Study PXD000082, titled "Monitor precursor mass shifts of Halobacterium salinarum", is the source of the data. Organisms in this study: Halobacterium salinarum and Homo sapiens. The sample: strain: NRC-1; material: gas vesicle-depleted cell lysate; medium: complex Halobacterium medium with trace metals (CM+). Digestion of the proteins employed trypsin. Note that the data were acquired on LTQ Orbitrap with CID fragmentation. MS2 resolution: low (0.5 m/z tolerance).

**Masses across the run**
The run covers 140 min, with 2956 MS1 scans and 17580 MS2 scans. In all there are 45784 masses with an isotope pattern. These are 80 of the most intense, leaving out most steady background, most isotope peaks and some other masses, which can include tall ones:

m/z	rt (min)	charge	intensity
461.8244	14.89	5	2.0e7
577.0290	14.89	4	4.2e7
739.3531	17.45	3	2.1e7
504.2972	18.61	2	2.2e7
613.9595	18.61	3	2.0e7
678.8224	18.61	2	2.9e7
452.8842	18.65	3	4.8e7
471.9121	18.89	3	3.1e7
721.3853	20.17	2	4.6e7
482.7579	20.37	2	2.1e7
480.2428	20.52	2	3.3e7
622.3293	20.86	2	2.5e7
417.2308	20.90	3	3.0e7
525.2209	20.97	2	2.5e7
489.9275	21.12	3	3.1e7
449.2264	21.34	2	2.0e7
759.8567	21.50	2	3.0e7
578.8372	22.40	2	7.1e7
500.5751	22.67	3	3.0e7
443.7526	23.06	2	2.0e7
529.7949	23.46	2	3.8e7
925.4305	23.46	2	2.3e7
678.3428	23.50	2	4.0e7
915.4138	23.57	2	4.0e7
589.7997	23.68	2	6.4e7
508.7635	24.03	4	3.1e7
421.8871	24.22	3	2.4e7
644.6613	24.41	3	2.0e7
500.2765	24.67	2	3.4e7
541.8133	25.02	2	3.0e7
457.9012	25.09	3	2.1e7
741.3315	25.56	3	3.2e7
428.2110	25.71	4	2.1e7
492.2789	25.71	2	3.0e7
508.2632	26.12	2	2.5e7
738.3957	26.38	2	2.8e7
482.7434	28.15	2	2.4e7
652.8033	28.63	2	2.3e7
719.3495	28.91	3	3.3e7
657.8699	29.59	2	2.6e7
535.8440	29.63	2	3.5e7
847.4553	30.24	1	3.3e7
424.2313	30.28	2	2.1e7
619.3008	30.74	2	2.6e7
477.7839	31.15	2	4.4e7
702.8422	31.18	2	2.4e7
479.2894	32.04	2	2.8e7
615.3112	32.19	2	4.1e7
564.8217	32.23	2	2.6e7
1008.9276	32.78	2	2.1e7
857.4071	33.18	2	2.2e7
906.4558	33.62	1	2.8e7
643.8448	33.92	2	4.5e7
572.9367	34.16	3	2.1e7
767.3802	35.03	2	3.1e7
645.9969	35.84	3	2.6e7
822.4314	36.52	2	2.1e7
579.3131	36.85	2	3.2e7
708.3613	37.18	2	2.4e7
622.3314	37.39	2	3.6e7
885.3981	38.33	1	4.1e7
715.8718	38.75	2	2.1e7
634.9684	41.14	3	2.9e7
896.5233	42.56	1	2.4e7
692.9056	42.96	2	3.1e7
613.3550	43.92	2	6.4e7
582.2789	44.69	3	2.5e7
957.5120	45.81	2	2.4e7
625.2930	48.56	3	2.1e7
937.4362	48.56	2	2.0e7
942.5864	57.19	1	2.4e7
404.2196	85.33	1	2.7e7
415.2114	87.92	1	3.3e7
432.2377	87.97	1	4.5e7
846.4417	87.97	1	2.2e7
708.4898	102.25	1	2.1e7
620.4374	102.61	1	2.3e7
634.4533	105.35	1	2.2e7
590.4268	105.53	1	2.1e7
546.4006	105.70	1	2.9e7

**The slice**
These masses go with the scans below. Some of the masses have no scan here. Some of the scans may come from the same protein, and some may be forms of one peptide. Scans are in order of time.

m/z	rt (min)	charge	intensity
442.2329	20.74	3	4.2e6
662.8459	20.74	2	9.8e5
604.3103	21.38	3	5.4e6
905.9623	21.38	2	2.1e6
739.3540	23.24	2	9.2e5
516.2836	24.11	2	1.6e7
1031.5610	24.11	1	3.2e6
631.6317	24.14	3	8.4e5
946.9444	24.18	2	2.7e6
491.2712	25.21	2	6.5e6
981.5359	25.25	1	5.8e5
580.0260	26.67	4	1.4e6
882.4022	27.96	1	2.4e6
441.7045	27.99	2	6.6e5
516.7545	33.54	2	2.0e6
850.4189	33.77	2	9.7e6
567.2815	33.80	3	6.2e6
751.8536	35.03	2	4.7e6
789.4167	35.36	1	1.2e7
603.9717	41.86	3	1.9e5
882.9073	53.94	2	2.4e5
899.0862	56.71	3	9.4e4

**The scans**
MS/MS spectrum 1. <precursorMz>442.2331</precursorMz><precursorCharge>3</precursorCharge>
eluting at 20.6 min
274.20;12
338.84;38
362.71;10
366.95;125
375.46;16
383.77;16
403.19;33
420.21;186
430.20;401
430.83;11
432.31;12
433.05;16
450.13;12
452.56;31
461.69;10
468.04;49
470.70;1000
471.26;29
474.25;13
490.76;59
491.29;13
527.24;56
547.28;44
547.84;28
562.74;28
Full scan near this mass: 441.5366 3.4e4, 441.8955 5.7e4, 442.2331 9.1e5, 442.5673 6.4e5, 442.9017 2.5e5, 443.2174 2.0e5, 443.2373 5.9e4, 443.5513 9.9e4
Rank 1: EAALTDHLAEVR
Assignment confidence: 0.99
Source protein: HEAT-PBS family protein (VNG_0782H, Q9HRA8)
Identified fragments:
  403.19 y3
  420.21 y7 2+
  470.70 y8 2+
  527.24 y9 2+
  562.74 y10 2+
  366.95 b4-H2O

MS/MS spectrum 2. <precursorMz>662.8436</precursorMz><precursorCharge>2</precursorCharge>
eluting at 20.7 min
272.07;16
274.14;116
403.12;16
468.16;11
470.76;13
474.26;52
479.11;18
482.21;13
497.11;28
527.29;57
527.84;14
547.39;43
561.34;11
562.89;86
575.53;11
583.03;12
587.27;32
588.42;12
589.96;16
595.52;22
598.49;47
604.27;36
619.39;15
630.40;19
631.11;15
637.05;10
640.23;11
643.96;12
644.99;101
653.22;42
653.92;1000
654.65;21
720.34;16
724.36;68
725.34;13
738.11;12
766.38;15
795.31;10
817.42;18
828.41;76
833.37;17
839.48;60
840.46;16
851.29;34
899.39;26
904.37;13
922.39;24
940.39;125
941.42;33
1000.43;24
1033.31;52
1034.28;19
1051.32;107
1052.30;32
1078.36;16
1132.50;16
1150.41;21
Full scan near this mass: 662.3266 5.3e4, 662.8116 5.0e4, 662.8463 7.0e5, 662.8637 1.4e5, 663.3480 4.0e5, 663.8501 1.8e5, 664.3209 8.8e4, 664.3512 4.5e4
Rank 1: EAALTDHLAEVR
Assignment confidence: 0.99
Source protein: HEAT-PBS family protein (VNG_0782H, Q9HRA8)
Identified fragments:
  274.14 y2
  474.26 y4
  587.27 y5
  724.36 y6
  839.48 y7
  940.39 y8
  527.29 y9 2+
  562.89 y10 2+
  598.49 y11 2+
  851.29 b8
  1051.32 b10
  1150.41 b11
  1033.31 b10-H2O
  653.92 prec-H2O 2+
  588.42 y5 13C
  725.34 y6 13C
  840.46 y7 13C
  941.42 y8 13C
  1034.28 b10-H2O 13C
  1052.30 b10 13C

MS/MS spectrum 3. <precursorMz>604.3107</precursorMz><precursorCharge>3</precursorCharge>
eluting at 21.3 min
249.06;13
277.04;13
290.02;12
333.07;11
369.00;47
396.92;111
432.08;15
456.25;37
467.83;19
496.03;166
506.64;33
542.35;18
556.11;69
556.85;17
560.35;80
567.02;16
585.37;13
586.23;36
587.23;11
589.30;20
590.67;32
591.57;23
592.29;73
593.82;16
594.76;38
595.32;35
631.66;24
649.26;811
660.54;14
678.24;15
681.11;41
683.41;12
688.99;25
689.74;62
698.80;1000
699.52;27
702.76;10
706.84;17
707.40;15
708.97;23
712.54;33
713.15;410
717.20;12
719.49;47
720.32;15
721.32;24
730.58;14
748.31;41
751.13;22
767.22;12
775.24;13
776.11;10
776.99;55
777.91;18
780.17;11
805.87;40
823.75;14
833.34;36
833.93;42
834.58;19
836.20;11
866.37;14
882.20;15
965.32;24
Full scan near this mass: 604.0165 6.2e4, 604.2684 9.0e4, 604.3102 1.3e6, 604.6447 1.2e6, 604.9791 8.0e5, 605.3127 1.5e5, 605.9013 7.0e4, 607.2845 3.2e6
Rank 1: EADVVVDATGHDAVVVSK
Assignment confidence: 0.99
Source protein: Thiamine thiazole synthase (thi4, Q9HMC7)
Identified fragments:
  456.25 y9 2+
  649.26 y13 2+
  698.80 y14 2+
  748.31 y15 2+
  805.87 y16 2+
  396.92 b4-H2O
  496.03 b5-H2O
  595.32 b6-H2O

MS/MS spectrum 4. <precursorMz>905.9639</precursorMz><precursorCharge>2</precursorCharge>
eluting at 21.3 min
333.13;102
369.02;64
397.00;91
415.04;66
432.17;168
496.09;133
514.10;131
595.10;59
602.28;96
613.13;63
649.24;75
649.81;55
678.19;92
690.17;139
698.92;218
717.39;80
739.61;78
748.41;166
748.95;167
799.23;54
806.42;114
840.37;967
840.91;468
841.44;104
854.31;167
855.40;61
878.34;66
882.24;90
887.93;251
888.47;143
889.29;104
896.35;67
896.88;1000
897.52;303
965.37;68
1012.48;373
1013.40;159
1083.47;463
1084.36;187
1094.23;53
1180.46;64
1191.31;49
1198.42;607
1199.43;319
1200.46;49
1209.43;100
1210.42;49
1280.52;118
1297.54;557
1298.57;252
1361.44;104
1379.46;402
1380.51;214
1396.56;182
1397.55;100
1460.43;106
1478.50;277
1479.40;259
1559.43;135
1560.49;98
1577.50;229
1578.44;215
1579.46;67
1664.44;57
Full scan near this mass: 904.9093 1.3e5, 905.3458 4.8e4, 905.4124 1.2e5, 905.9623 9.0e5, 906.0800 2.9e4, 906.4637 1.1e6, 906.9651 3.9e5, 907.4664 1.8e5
Same neutral mass as scan 3, in a different charge state and at about the same time. The peaks in common include that scan's y13 2+, y14 2+ and y15 2+.
Rank 1: EADVVVDATGHDAVVVSK
Assignment confidence: 0.99
Source protein: Thiamine thiazole synthase (thi4, Q9HMC7)
Identified fragments:
  333.13 y3
  432.17 y4
  602.28 y6
  717.39 y7
  854.31 y8
  1012.48 y10
  1083.47 y11
  1198.42 y12
  1297.54 y13
  649.24 y13 2+
  1396.56 y14
  698.92 y14 2+
  748.41 y15 2+
  415.04 b4
  514.10 b5
  613.13 b6
  799.23 b8
  1094.23 b11
  1209.43 b12
  1379.46 b14
  1478.50 b15
  1577.50 b16
  1180.46 y12-H2O
  397.00 b4-H2O
  496.09 b5-H2O
  595.10 b6-H2O
  882.24 b9-H2O
  1191.31 b12-H2O
  1361.44 b14-H2O
  1280.52 y13-NH3 or b13
  896.88 prec-H2O 2+
  855.40 y8 13C
  1013.40 y10 13C
  1084.36 y11 13C
  1199.43 y12 13C
  1210.42 b12 13C
  1298.57 y13 13C
  1380.51 b14 13C
  1397.55 y14 13C
  1479.40 b15 13C
  1578.44 b16 13C

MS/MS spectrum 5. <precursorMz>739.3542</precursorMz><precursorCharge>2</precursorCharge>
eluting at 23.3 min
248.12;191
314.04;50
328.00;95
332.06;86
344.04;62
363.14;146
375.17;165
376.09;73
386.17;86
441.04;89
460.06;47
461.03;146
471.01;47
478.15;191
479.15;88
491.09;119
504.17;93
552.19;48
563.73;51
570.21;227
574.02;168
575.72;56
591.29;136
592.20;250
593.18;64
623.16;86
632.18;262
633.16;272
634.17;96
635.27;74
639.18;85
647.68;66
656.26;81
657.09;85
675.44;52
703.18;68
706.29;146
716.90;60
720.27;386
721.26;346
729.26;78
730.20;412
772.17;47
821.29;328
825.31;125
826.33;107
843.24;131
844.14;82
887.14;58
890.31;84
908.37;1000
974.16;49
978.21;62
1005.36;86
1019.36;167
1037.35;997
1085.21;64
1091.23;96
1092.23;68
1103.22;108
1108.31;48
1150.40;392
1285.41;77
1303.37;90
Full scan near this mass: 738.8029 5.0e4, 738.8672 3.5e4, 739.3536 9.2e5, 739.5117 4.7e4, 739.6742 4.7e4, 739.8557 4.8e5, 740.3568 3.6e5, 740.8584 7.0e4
Rank 1: VDILESDDSETVR
Assignment confidence: 0.99
Source protein: HEAT-PBS family protein (VNG_0782H, Q9HRA8)
Identified fragments:
  375.17 y3
  504.17 y4
  591.29 y5
  706.29 y6
  821.29 y7
  908.37 y8
  1037.35 y9
  1150.40 y10
  575.72 y10 2+
  632.18 y11 2+
  328.00 b3
  570.21 b5
  772.17 b7
  890.31 y8-H2O
  1019.36 y9-H2O
  552.19 b5-H2O
  639.18 b6-H2O
  1285.41 b12-H2O
  730.20 prec-H2O 2+

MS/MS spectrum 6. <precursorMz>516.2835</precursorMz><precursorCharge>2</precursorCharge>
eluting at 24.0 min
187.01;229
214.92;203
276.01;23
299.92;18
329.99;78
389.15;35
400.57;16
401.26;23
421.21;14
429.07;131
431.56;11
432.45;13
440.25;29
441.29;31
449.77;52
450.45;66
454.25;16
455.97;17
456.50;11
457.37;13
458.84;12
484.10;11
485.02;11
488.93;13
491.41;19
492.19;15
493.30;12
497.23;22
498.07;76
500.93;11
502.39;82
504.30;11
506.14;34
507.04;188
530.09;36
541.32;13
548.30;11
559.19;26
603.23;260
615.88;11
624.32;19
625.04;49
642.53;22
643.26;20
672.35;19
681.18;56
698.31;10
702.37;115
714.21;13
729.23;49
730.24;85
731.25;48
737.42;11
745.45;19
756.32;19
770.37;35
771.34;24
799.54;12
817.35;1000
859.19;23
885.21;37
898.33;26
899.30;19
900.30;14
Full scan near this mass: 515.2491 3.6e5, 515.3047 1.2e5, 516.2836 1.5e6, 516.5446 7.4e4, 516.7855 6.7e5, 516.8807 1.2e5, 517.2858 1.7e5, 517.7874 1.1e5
Rank 1: DVDVTIIEK
Assignment confidence: 0.99
Source protein: Thiamine thiazole synthase (thi4, Q9HMC7)
Identified fragments:
  276.01 y2
  389.15 y3
  502.39 y4
  603.23 y5
  702.37 y6
  817.35 y7
  214.92 b2
  329.99 b3
  429.07 b4
  530.09 b5
  643.26 b6
  885.21 b8
  898.33 y8-H2O
  187.01 a2
  507.04 prec-H2O 2+
  899.30 y8-H2O 13C

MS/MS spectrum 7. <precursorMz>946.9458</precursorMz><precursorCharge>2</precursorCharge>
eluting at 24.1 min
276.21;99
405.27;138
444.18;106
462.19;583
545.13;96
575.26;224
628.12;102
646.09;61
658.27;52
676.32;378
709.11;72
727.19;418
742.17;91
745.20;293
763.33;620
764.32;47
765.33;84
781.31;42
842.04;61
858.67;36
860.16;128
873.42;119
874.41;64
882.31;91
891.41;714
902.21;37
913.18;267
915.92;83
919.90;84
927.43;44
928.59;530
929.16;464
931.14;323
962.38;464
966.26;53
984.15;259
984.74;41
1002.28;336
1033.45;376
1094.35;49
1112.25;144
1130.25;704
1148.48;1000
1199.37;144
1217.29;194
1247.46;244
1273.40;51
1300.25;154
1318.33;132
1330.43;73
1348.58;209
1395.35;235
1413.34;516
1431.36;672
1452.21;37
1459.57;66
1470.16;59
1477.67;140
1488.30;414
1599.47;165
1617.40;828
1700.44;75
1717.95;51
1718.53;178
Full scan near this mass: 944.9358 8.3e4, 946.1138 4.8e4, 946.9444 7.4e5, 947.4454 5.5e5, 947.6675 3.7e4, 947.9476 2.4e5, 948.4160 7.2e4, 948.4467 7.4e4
Rank 1: ASDAAETVDAAQSTIGETR
Assignment confidence: 0.99
Source protein: HEAT-PBS family protein (VNG_0782H, Q9HRA8)
Identified fragments:
  276.21 y2
  405.27 y3
  462.19 y4
  575.26 y5
  676.32 y6
  763.33 y7
  891.41 y8
  962.38 y9
  1033.45 y10
  1148.48 y11
  1247.46 y12
  1348.58 y13
  1477.67 y14
  545.13 b6
  646.09 b7
  745.20 b8
  860.16 b9
  931.14 b10
  1002.28 b11
  1130.25 b12
  1217.29 b13
  1318.33 b14
  1431.36 b15
  1617.40 b17
  1718.53 b18
  444.18 y4-H2O
  658.27 y6-H2O
  873.42 y8-H2O
  1330.43 y13-H2O
  1459.57 y14-H2O
  902.21 y18-H2O 2+
  628.12 b7-H2O
  727.19 b8-H2O
  842.04 b9-H2O
  913.18 b10-H2O
  984.15 b11-H2O
  1112.25 b12-H2O
  1199.37 b13-H2O
  1300.25 b14-H2O
  1599.47 b17-H2O
  1700.44 b18-H2O
  764.32 y7 13C

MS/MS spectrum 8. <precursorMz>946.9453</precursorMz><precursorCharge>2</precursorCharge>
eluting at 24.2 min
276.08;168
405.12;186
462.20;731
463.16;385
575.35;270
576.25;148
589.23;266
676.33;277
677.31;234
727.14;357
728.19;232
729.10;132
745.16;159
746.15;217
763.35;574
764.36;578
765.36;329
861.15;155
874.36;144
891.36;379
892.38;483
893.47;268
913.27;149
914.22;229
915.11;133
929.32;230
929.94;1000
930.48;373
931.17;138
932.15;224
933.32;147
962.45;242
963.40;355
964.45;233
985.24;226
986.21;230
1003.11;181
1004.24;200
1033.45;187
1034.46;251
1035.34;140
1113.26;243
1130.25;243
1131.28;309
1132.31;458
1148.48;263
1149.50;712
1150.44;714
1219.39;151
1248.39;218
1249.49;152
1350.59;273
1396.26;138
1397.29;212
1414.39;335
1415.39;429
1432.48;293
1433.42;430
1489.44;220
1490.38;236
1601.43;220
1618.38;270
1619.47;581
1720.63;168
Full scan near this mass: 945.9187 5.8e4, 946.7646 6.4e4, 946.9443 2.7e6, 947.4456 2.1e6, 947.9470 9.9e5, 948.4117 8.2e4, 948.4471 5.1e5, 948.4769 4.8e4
The same precursor as scan 7 and at about the same time. Shared peaks include that scan's y4, y5, y6, y7, y8, y9, y10 and y11.
Rank 1: ASDAAETVDAAQSTIGETR
Assignment confidence: 0.99
Source protein: HEAT-PBS family protein (VNG_0782H, Q9HRA8)
Identified fragments:
  276.08 y2
  405.12 y3
  462.20 y4
  575.35 y5
  676.33 y6
  763.35 y7
  891.36 y8
  962.45 y9
  1033.45 y10
  1148.48 y11
  745.16 b8
  874.36 y8-NH3
  913.27 b10-H2O

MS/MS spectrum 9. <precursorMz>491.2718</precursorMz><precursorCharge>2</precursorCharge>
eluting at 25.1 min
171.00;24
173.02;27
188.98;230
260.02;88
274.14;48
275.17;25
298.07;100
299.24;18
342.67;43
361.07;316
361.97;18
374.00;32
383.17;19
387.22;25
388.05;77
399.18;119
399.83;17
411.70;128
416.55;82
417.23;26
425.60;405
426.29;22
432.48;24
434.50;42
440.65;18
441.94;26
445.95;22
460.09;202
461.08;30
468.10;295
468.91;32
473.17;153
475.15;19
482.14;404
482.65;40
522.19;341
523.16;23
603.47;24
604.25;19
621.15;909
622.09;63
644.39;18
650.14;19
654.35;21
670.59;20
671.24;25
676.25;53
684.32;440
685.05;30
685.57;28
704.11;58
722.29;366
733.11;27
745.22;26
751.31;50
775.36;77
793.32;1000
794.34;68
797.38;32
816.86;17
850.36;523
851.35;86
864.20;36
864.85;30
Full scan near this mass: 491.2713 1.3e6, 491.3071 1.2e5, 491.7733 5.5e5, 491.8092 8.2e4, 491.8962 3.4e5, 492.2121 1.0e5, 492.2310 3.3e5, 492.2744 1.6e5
Rank 1: VHDGLVTAGL
Assignment confidence: 0.99
Source protein: Thiamine thiazole synthase (thi4, Q9HMC7)
Identified fragments:
  188.98 y2
  260.02 y3
  361.07 y4
  460.09 y5
  745.22 y8
  522.19 b5
  621.15 b6
  722.29 b7
  793.32 b8
  850.36 b9
  425.60 b9 2+
  171.00 y2-H2O
  775.36 b8-H2O
  416.55 b9-H2O 2+
  482.14 prec-H2O 2+
  361.97 y4 13C
  461.08 y5 13C
  523.16 b5 13C
  622.09 b6 13C
  794.34 b8 13C
  851.35 b9 13C

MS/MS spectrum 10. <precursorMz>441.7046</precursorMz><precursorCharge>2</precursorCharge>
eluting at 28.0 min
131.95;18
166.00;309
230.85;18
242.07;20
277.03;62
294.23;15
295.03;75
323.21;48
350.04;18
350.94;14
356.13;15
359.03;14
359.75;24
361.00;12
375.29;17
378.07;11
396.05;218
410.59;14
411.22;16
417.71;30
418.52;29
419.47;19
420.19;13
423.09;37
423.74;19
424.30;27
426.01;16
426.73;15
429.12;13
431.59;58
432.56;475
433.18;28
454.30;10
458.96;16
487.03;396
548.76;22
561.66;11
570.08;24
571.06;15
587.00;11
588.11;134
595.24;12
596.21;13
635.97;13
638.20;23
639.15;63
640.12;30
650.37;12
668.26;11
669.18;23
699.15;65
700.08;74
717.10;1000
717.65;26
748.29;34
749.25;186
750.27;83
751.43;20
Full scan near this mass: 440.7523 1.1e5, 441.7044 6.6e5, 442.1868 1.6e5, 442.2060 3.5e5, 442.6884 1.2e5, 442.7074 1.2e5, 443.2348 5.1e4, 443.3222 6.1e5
Rank 1: IQNMTEF
Assignment confidence: 0.98
Source protein: Thiamine thiazole synthase (thi4, Q9HMC7) (or a close relative)
Identified fragments:
  166.00 y1
  295.03 y2
  396.05 y3
  242.07 b2
  487.03 b4
  588.11 b5
  717.10 b6
  277.03 y2-H2O
  570.08 b5-H2O
  699.15 b6-H2O
  700.08 b6-NH3
  432.56 prec-H2O 2+

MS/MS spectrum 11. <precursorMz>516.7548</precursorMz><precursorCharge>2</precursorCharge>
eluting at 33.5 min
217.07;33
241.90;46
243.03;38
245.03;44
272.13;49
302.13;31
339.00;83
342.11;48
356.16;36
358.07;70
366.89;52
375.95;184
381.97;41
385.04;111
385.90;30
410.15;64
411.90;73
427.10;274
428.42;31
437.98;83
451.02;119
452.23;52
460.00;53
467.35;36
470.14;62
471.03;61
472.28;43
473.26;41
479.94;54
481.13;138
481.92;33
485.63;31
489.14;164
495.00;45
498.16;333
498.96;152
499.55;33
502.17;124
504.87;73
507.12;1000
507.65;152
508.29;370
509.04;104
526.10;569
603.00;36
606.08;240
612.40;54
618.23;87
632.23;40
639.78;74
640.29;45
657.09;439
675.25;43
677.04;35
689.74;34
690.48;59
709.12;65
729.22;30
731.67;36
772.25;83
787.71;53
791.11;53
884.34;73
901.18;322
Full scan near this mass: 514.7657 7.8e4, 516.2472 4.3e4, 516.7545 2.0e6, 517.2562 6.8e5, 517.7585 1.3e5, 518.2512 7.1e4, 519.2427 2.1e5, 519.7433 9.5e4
Rank 1: VAANAVMDEL
Assignment confidence: 0.99
Source protein: Thiamine thiazole synthase (thi4, Q9HMC7)
Identified fragments:
  375.95 y3
  507.12 y4
  606.08 y5
  677.04 y6
  791.11 y7
  241.90 b3
  356.16 b4
  427.10 b5
  526.10 b6
  657.09 b7
  772.25 b8
  901.18 b9
  358.07 y3-H2O
  489.14 y4-H2O
  339.00 b4-NH3
  509.04 b6-NH3
  507.65 prec-H2O 2+

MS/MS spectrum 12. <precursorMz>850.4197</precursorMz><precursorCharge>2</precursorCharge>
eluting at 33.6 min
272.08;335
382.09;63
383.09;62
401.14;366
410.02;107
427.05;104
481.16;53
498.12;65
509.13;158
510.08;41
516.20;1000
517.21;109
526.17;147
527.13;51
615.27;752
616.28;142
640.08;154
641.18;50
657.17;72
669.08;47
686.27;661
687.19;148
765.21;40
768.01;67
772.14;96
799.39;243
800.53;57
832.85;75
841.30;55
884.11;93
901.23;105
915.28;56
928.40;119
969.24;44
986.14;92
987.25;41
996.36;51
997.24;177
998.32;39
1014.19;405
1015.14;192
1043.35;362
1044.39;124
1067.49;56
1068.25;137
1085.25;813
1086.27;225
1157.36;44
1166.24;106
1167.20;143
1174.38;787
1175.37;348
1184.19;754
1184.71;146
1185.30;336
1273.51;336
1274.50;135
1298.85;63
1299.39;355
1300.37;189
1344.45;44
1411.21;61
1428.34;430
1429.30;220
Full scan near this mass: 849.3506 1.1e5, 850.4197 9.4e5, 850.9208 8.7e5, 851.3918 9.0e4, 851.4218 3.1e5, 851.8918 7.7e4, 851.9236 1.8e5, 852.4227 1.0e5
Relative to scan 11, the neutral mass is about 667.33 Da heavier. Shared peaks include scan 11's b5, b6, b7, b8 and b9. Shifted by that mass: that scan's y3 to 1043.35 (y9 here), y4 to 1174.38 (y10 here), y5 to 1273.51 (y11 here), y6 to 1344.45 (y12 here).
Rank 1: VAANAVMDELAVDEPR
Assignment confidence: 0.99
Source protein: Thiamine thiazole synthase (thi4, Q9HMC7)
Identified fragments:
  272.08 y2
  401.14 y3
  516.20 y4
  615.27 y5
  686.27 y6
  799.39 y7
  928.40 y8
  1043.35 y9
  1174.38 y10
  1273.51 y11
  1344.45 y12
  765.21 y14 2+
  427.05 b5
  526.17 b6
  657.17 b7
  772.14 b8
  901.23 b9
  1014.19 b10
  1085.25 b11
  1184.71 b12
  1299.39 b13
  1428.34 b14
  669.08 y6-NH3
  1157.36 y10-NH3
  410.02 b5-NH3
  509.13 b6-NH3
  640.08 b7-NH3
  996.36 b10-H2O
  997.24 b10-NH3
  1067.49 b11-H2O
  1068.25 b11-NH3
  841.30 prec-H2O 2+
  510.08 b6-NH3 13C
  517.21 y4 13C
  527.13 b6 13C
  616.28 y5 13C
  641.18 b7-NH3 13C
  687.19 y6 13C
  800.53 y7 13C
  998.32 b10-NH3 13C
  1015.14 b10 13C
  1044.39 y9 13C
  1086.27 b11 13C
  1175.37 y10 13C
  1274.50 y11 13C
  1300.37 b13 13C
  1429.30 b14 13C

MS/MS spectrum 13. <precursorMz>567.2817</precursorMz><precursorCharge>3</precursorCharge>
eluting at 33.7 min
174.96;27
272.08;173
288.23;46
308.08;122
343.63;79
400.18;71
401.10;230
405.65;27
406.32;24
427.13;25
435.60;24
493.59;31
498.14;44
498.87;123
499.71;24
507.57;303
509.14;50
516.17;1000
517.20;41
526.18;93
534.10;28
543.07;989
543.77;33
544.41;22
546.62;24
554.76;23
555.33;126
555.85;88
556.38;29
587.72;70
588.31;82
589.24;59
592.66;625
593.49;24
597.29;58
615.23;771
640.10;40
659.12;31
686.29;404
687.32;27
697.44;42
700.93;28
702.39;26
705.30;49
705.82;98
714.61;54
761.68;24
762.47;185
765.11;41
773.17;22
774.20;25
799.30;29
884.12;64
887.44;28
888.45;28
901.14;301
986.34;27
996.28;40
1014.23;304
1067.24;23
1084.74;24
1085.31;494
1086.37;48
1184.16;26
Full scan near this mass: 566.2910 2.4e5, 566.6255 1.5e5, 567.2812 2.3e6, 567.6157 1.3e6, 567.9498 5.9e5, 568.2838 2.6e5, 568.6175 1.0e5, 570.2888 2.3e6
The same neutral mass as scan 12, at another charge and at about the same time. Shared peaks include that scan's b6, b11, y2, y3, y4, y5, y6 and y7.
Rank 1: VAANAVMDELAVDEPR
Assignment confidence: 0.99
Source protein: Thiamine thiazole synthase (thi4, Q9HMC7)
Identified fragments:
  174.96 y1
  272.08 y2
  401.10 y3
  516.17 y4
  615.23 y5
  308.08 y5 2+
  686.29 y6
  343.63 y6 2+
  799.30 y7
  400.18 y7 2+
  587.72 y10 2+
  427.13 b5
  526.18 b6
  507.57 b10 2+
  1085.31 b11
  543.07 b11 2+
  592.66 b12 2+
  597.29 y5-H2O
  509.14 b6-NH3
  498.87 b10-H2O 2+
  705.82 b14-H2O 2+
  517.20 y4 13C
  687.32 y6 13C
  1086.37 b11 13C

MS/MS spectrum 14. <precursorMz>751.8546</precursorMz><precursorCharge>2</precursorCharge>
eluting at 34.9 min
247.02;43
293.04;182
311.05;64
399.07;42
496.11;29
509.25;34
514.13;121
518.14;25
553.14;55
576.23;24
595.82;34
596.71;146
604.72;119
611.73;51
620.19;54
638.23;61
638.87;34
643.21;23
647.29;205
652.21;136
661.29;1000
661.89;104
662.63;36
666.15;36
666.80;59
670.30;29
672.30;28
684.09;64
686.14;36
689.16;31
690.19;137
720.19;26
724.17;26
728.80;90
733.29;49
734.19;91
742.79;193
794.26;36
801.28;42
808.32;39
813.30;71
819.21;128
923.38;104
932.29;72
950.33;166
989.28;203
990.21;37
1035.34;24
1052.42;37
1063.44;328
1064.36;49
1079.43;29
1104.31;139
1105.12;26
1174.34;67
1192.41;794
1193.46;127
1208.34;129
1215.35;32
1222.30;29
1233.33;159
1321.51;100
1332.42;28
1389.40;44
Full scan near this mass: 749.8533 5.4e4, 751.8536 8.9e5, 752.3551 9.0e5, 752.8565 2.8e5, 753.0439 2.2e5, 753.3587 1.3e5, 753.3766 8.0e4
Rank 1: IGVEDGLEHIEEY
Assignment confidence: 0.99
Source protein: HEAT-PBS family protein (VNG_0782H, Q9HRA8)
Identified fragments:
  311.05 y2
  690.19 y5
  819.21 y6
  989.28 y8
  1104.31 y9
  1233.33 y10
  1332.42 y11
  666.80 y11 2+
  1389.40 y12
  399.07 b4
  514.13 b5
  684.09 b7
  813.30 b8
  950.33 b9
  1063.44 b10
  1192.41 b11
  596.71 b11 2+
  1321.51 b12
  661.29 b12 2+
  293.04 y2-H2O
  801.28 y6-H2O
  1215.35 y10-H2O
  496.11 b5-H2O
  666.15 b7-H2O
  652.21 b12-H2O 2+
  742.79 prec-H2O 2+
  990.21 y8 13C
  1064.36 b10 13C
  1105.12 y9 13C
  1193.46 b11 13C

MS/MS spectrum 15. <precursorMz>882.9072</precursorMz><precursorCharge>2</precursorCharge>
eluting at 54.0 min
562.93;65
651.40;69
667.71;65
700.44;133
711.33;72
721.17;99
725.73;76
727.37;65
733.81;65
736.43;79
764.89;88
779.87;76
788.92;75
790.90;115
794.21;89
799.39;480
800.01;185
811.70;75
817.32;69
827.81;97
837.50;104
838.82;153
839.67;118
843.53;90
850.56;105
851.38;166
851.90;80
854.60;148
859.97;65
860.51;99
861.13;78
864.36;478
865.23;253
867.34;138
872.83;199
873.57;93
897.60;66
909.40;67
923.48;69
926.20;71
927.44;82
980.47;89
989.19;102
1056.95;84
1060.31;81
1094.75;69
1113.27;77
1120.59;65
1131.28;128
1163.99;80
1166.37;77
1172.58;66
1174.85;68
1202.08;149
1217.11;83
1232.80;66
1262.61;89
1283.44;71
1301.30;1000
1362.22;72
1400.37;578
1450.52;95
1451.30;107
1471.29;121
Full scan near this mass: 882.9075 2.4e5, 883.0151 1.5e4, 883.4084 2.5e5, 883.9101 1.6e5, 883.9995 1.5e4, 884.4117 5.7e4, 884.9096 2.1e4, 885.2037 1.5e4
Rank 1: WTDQGEDDLAAVVAQF
Assignment confidence: 0.60
Source protein: HEAT-PBS family protein (VNG_0782H, Q9HRA8), if the peptide is right
Identified fragments:
  1060.31 b9
  1131.28 b10
  1301.30 b12
  1400.37 b13
  1113.27 b10-H2O
  1283.44 b12-H2O
  873.57 prec-H2O 2+

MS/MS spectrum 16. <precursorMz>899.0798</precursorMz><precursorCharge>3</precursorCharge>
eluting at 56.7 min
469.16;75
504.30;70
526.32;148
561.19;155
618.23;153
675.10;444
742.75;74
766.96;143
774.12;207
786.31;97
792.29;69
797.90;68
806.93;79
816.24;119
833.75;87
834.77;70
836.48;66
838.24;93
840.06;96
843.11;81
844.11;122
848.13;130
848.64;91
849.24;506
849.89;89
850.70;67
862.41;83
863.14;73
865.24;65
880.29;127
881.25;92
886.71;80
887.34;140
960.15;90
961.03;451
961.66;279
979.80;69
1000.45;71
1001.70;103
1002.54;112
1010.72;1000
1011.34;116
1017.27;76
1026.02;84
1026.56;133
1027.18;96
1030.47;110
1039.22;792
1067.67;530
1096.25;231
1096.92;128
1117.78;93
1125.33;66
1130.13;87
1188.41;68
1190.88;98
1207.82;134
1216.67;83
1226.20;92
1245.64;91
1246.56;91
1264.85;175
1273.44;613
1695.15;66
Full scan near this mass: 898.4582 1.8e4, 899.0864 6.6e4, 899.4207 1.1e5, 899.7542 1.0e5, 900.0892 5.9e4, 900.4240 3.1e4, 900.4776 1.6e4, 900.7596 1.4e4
Rank 1: QWTDEFLDDTETDVIIVGGGPSGLM
Assignment confidence: 0.90
Source protein: Thiamine thiazole synthase (thi4, Q9HMC7)
Identified fragments:
  504.30 y5
  561.19 y6
  618.23 y7
  675.10 y8
  887.34 y10
  1000.45 y11
  848.13 b14 2+
  961.03 b16 2+
  1010.72 b17 2+
  1039.22 b18 2+
  1067.67 b19 2+
  1096.25 b20 2+
  1188.41 b22 2+
  1273.44 b24 2+
  1017.27 b8-H2O
  1030.47 b18-H2O 2+

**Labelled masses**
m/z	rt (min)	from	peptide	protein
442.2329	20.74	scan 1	EAALTDHLAEVR	HEAT-PBS family protein (Q9HRA8)
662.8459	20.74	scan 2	EAALTDHLAEVR	HEAT-PBS family protein (Q9HRA8)
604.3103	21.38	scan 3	EADVVVDATGHDAVVVSK	thi4
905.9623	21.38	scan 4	EADVVVDATGHDAVVVSK	thi4
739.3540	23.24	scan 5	VDILESDDSETVR	HEAT-PBS family protein (Q9HRA8)
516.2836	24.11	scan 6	DVDVTIIEK	thi4
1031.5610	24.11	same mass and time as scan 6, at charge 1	DVDVTIIEK	thi4
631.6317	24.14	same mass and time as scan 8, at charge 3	ASDAAETVDAAQSTIGETR	HEAT-PBS family protein (Q9HRA8)
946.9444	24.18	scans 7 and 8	ASDAAETVDAAQSTIGETR	HEAT-PBS family protein (Q9HRA8)
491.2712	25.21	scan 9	VHDGLVTAGL	thi4
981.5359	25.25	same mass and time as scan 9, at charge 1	VHDGLVTAGL	thi4
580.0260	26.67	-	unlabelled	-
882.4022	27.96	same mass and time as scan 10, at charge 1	IQNMTEF	thi4 (or a close relative)
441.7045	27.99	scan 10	IQNMTEF	thi4 (or a close relative)
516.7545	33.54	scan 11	VAANAVMDEL	thi4
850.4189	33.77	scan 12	VAANAVMDELAVDEPR	thi4
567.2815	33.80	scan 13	VAANAVMDELAVDEPR	thi4
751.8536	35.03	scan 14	IGVEDGLEHIEEY	HEAT-PBS family protein (Q9HRA8)
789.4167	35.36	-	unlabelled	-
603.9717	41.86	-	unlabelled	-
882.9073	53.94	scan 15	WTDQGEDDLAAVVAQF (uncertain)	HEAT-PBS family protein (Q9HRA8), if the peptide is right
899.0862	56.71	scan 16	QWTDEFLDDTETDVIIVGGGPSGLM	thi4

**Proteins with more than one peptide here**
- Scans 1, 2, 5, 7, 8 and 14: 4 peptides of HEAT-PBS family protein (VNG_0782H, Q9HRA8). These scans cover residues 80-91, 102-120, 294-306 and 367-379 of its 433 residues. Scan 15 may belong here too.
- Scans 3, 4, 6, 9, 10, 11, 12, 13 and 16: 7 peptides of Thiamine thiazole synthase (thi4, Q9HMC7). These scans cover residues 21-45, 54-62, 129-135, 172-189, 248-257 and 281-296 of its 310 residues. 1 of the peptides could also come from a close relative.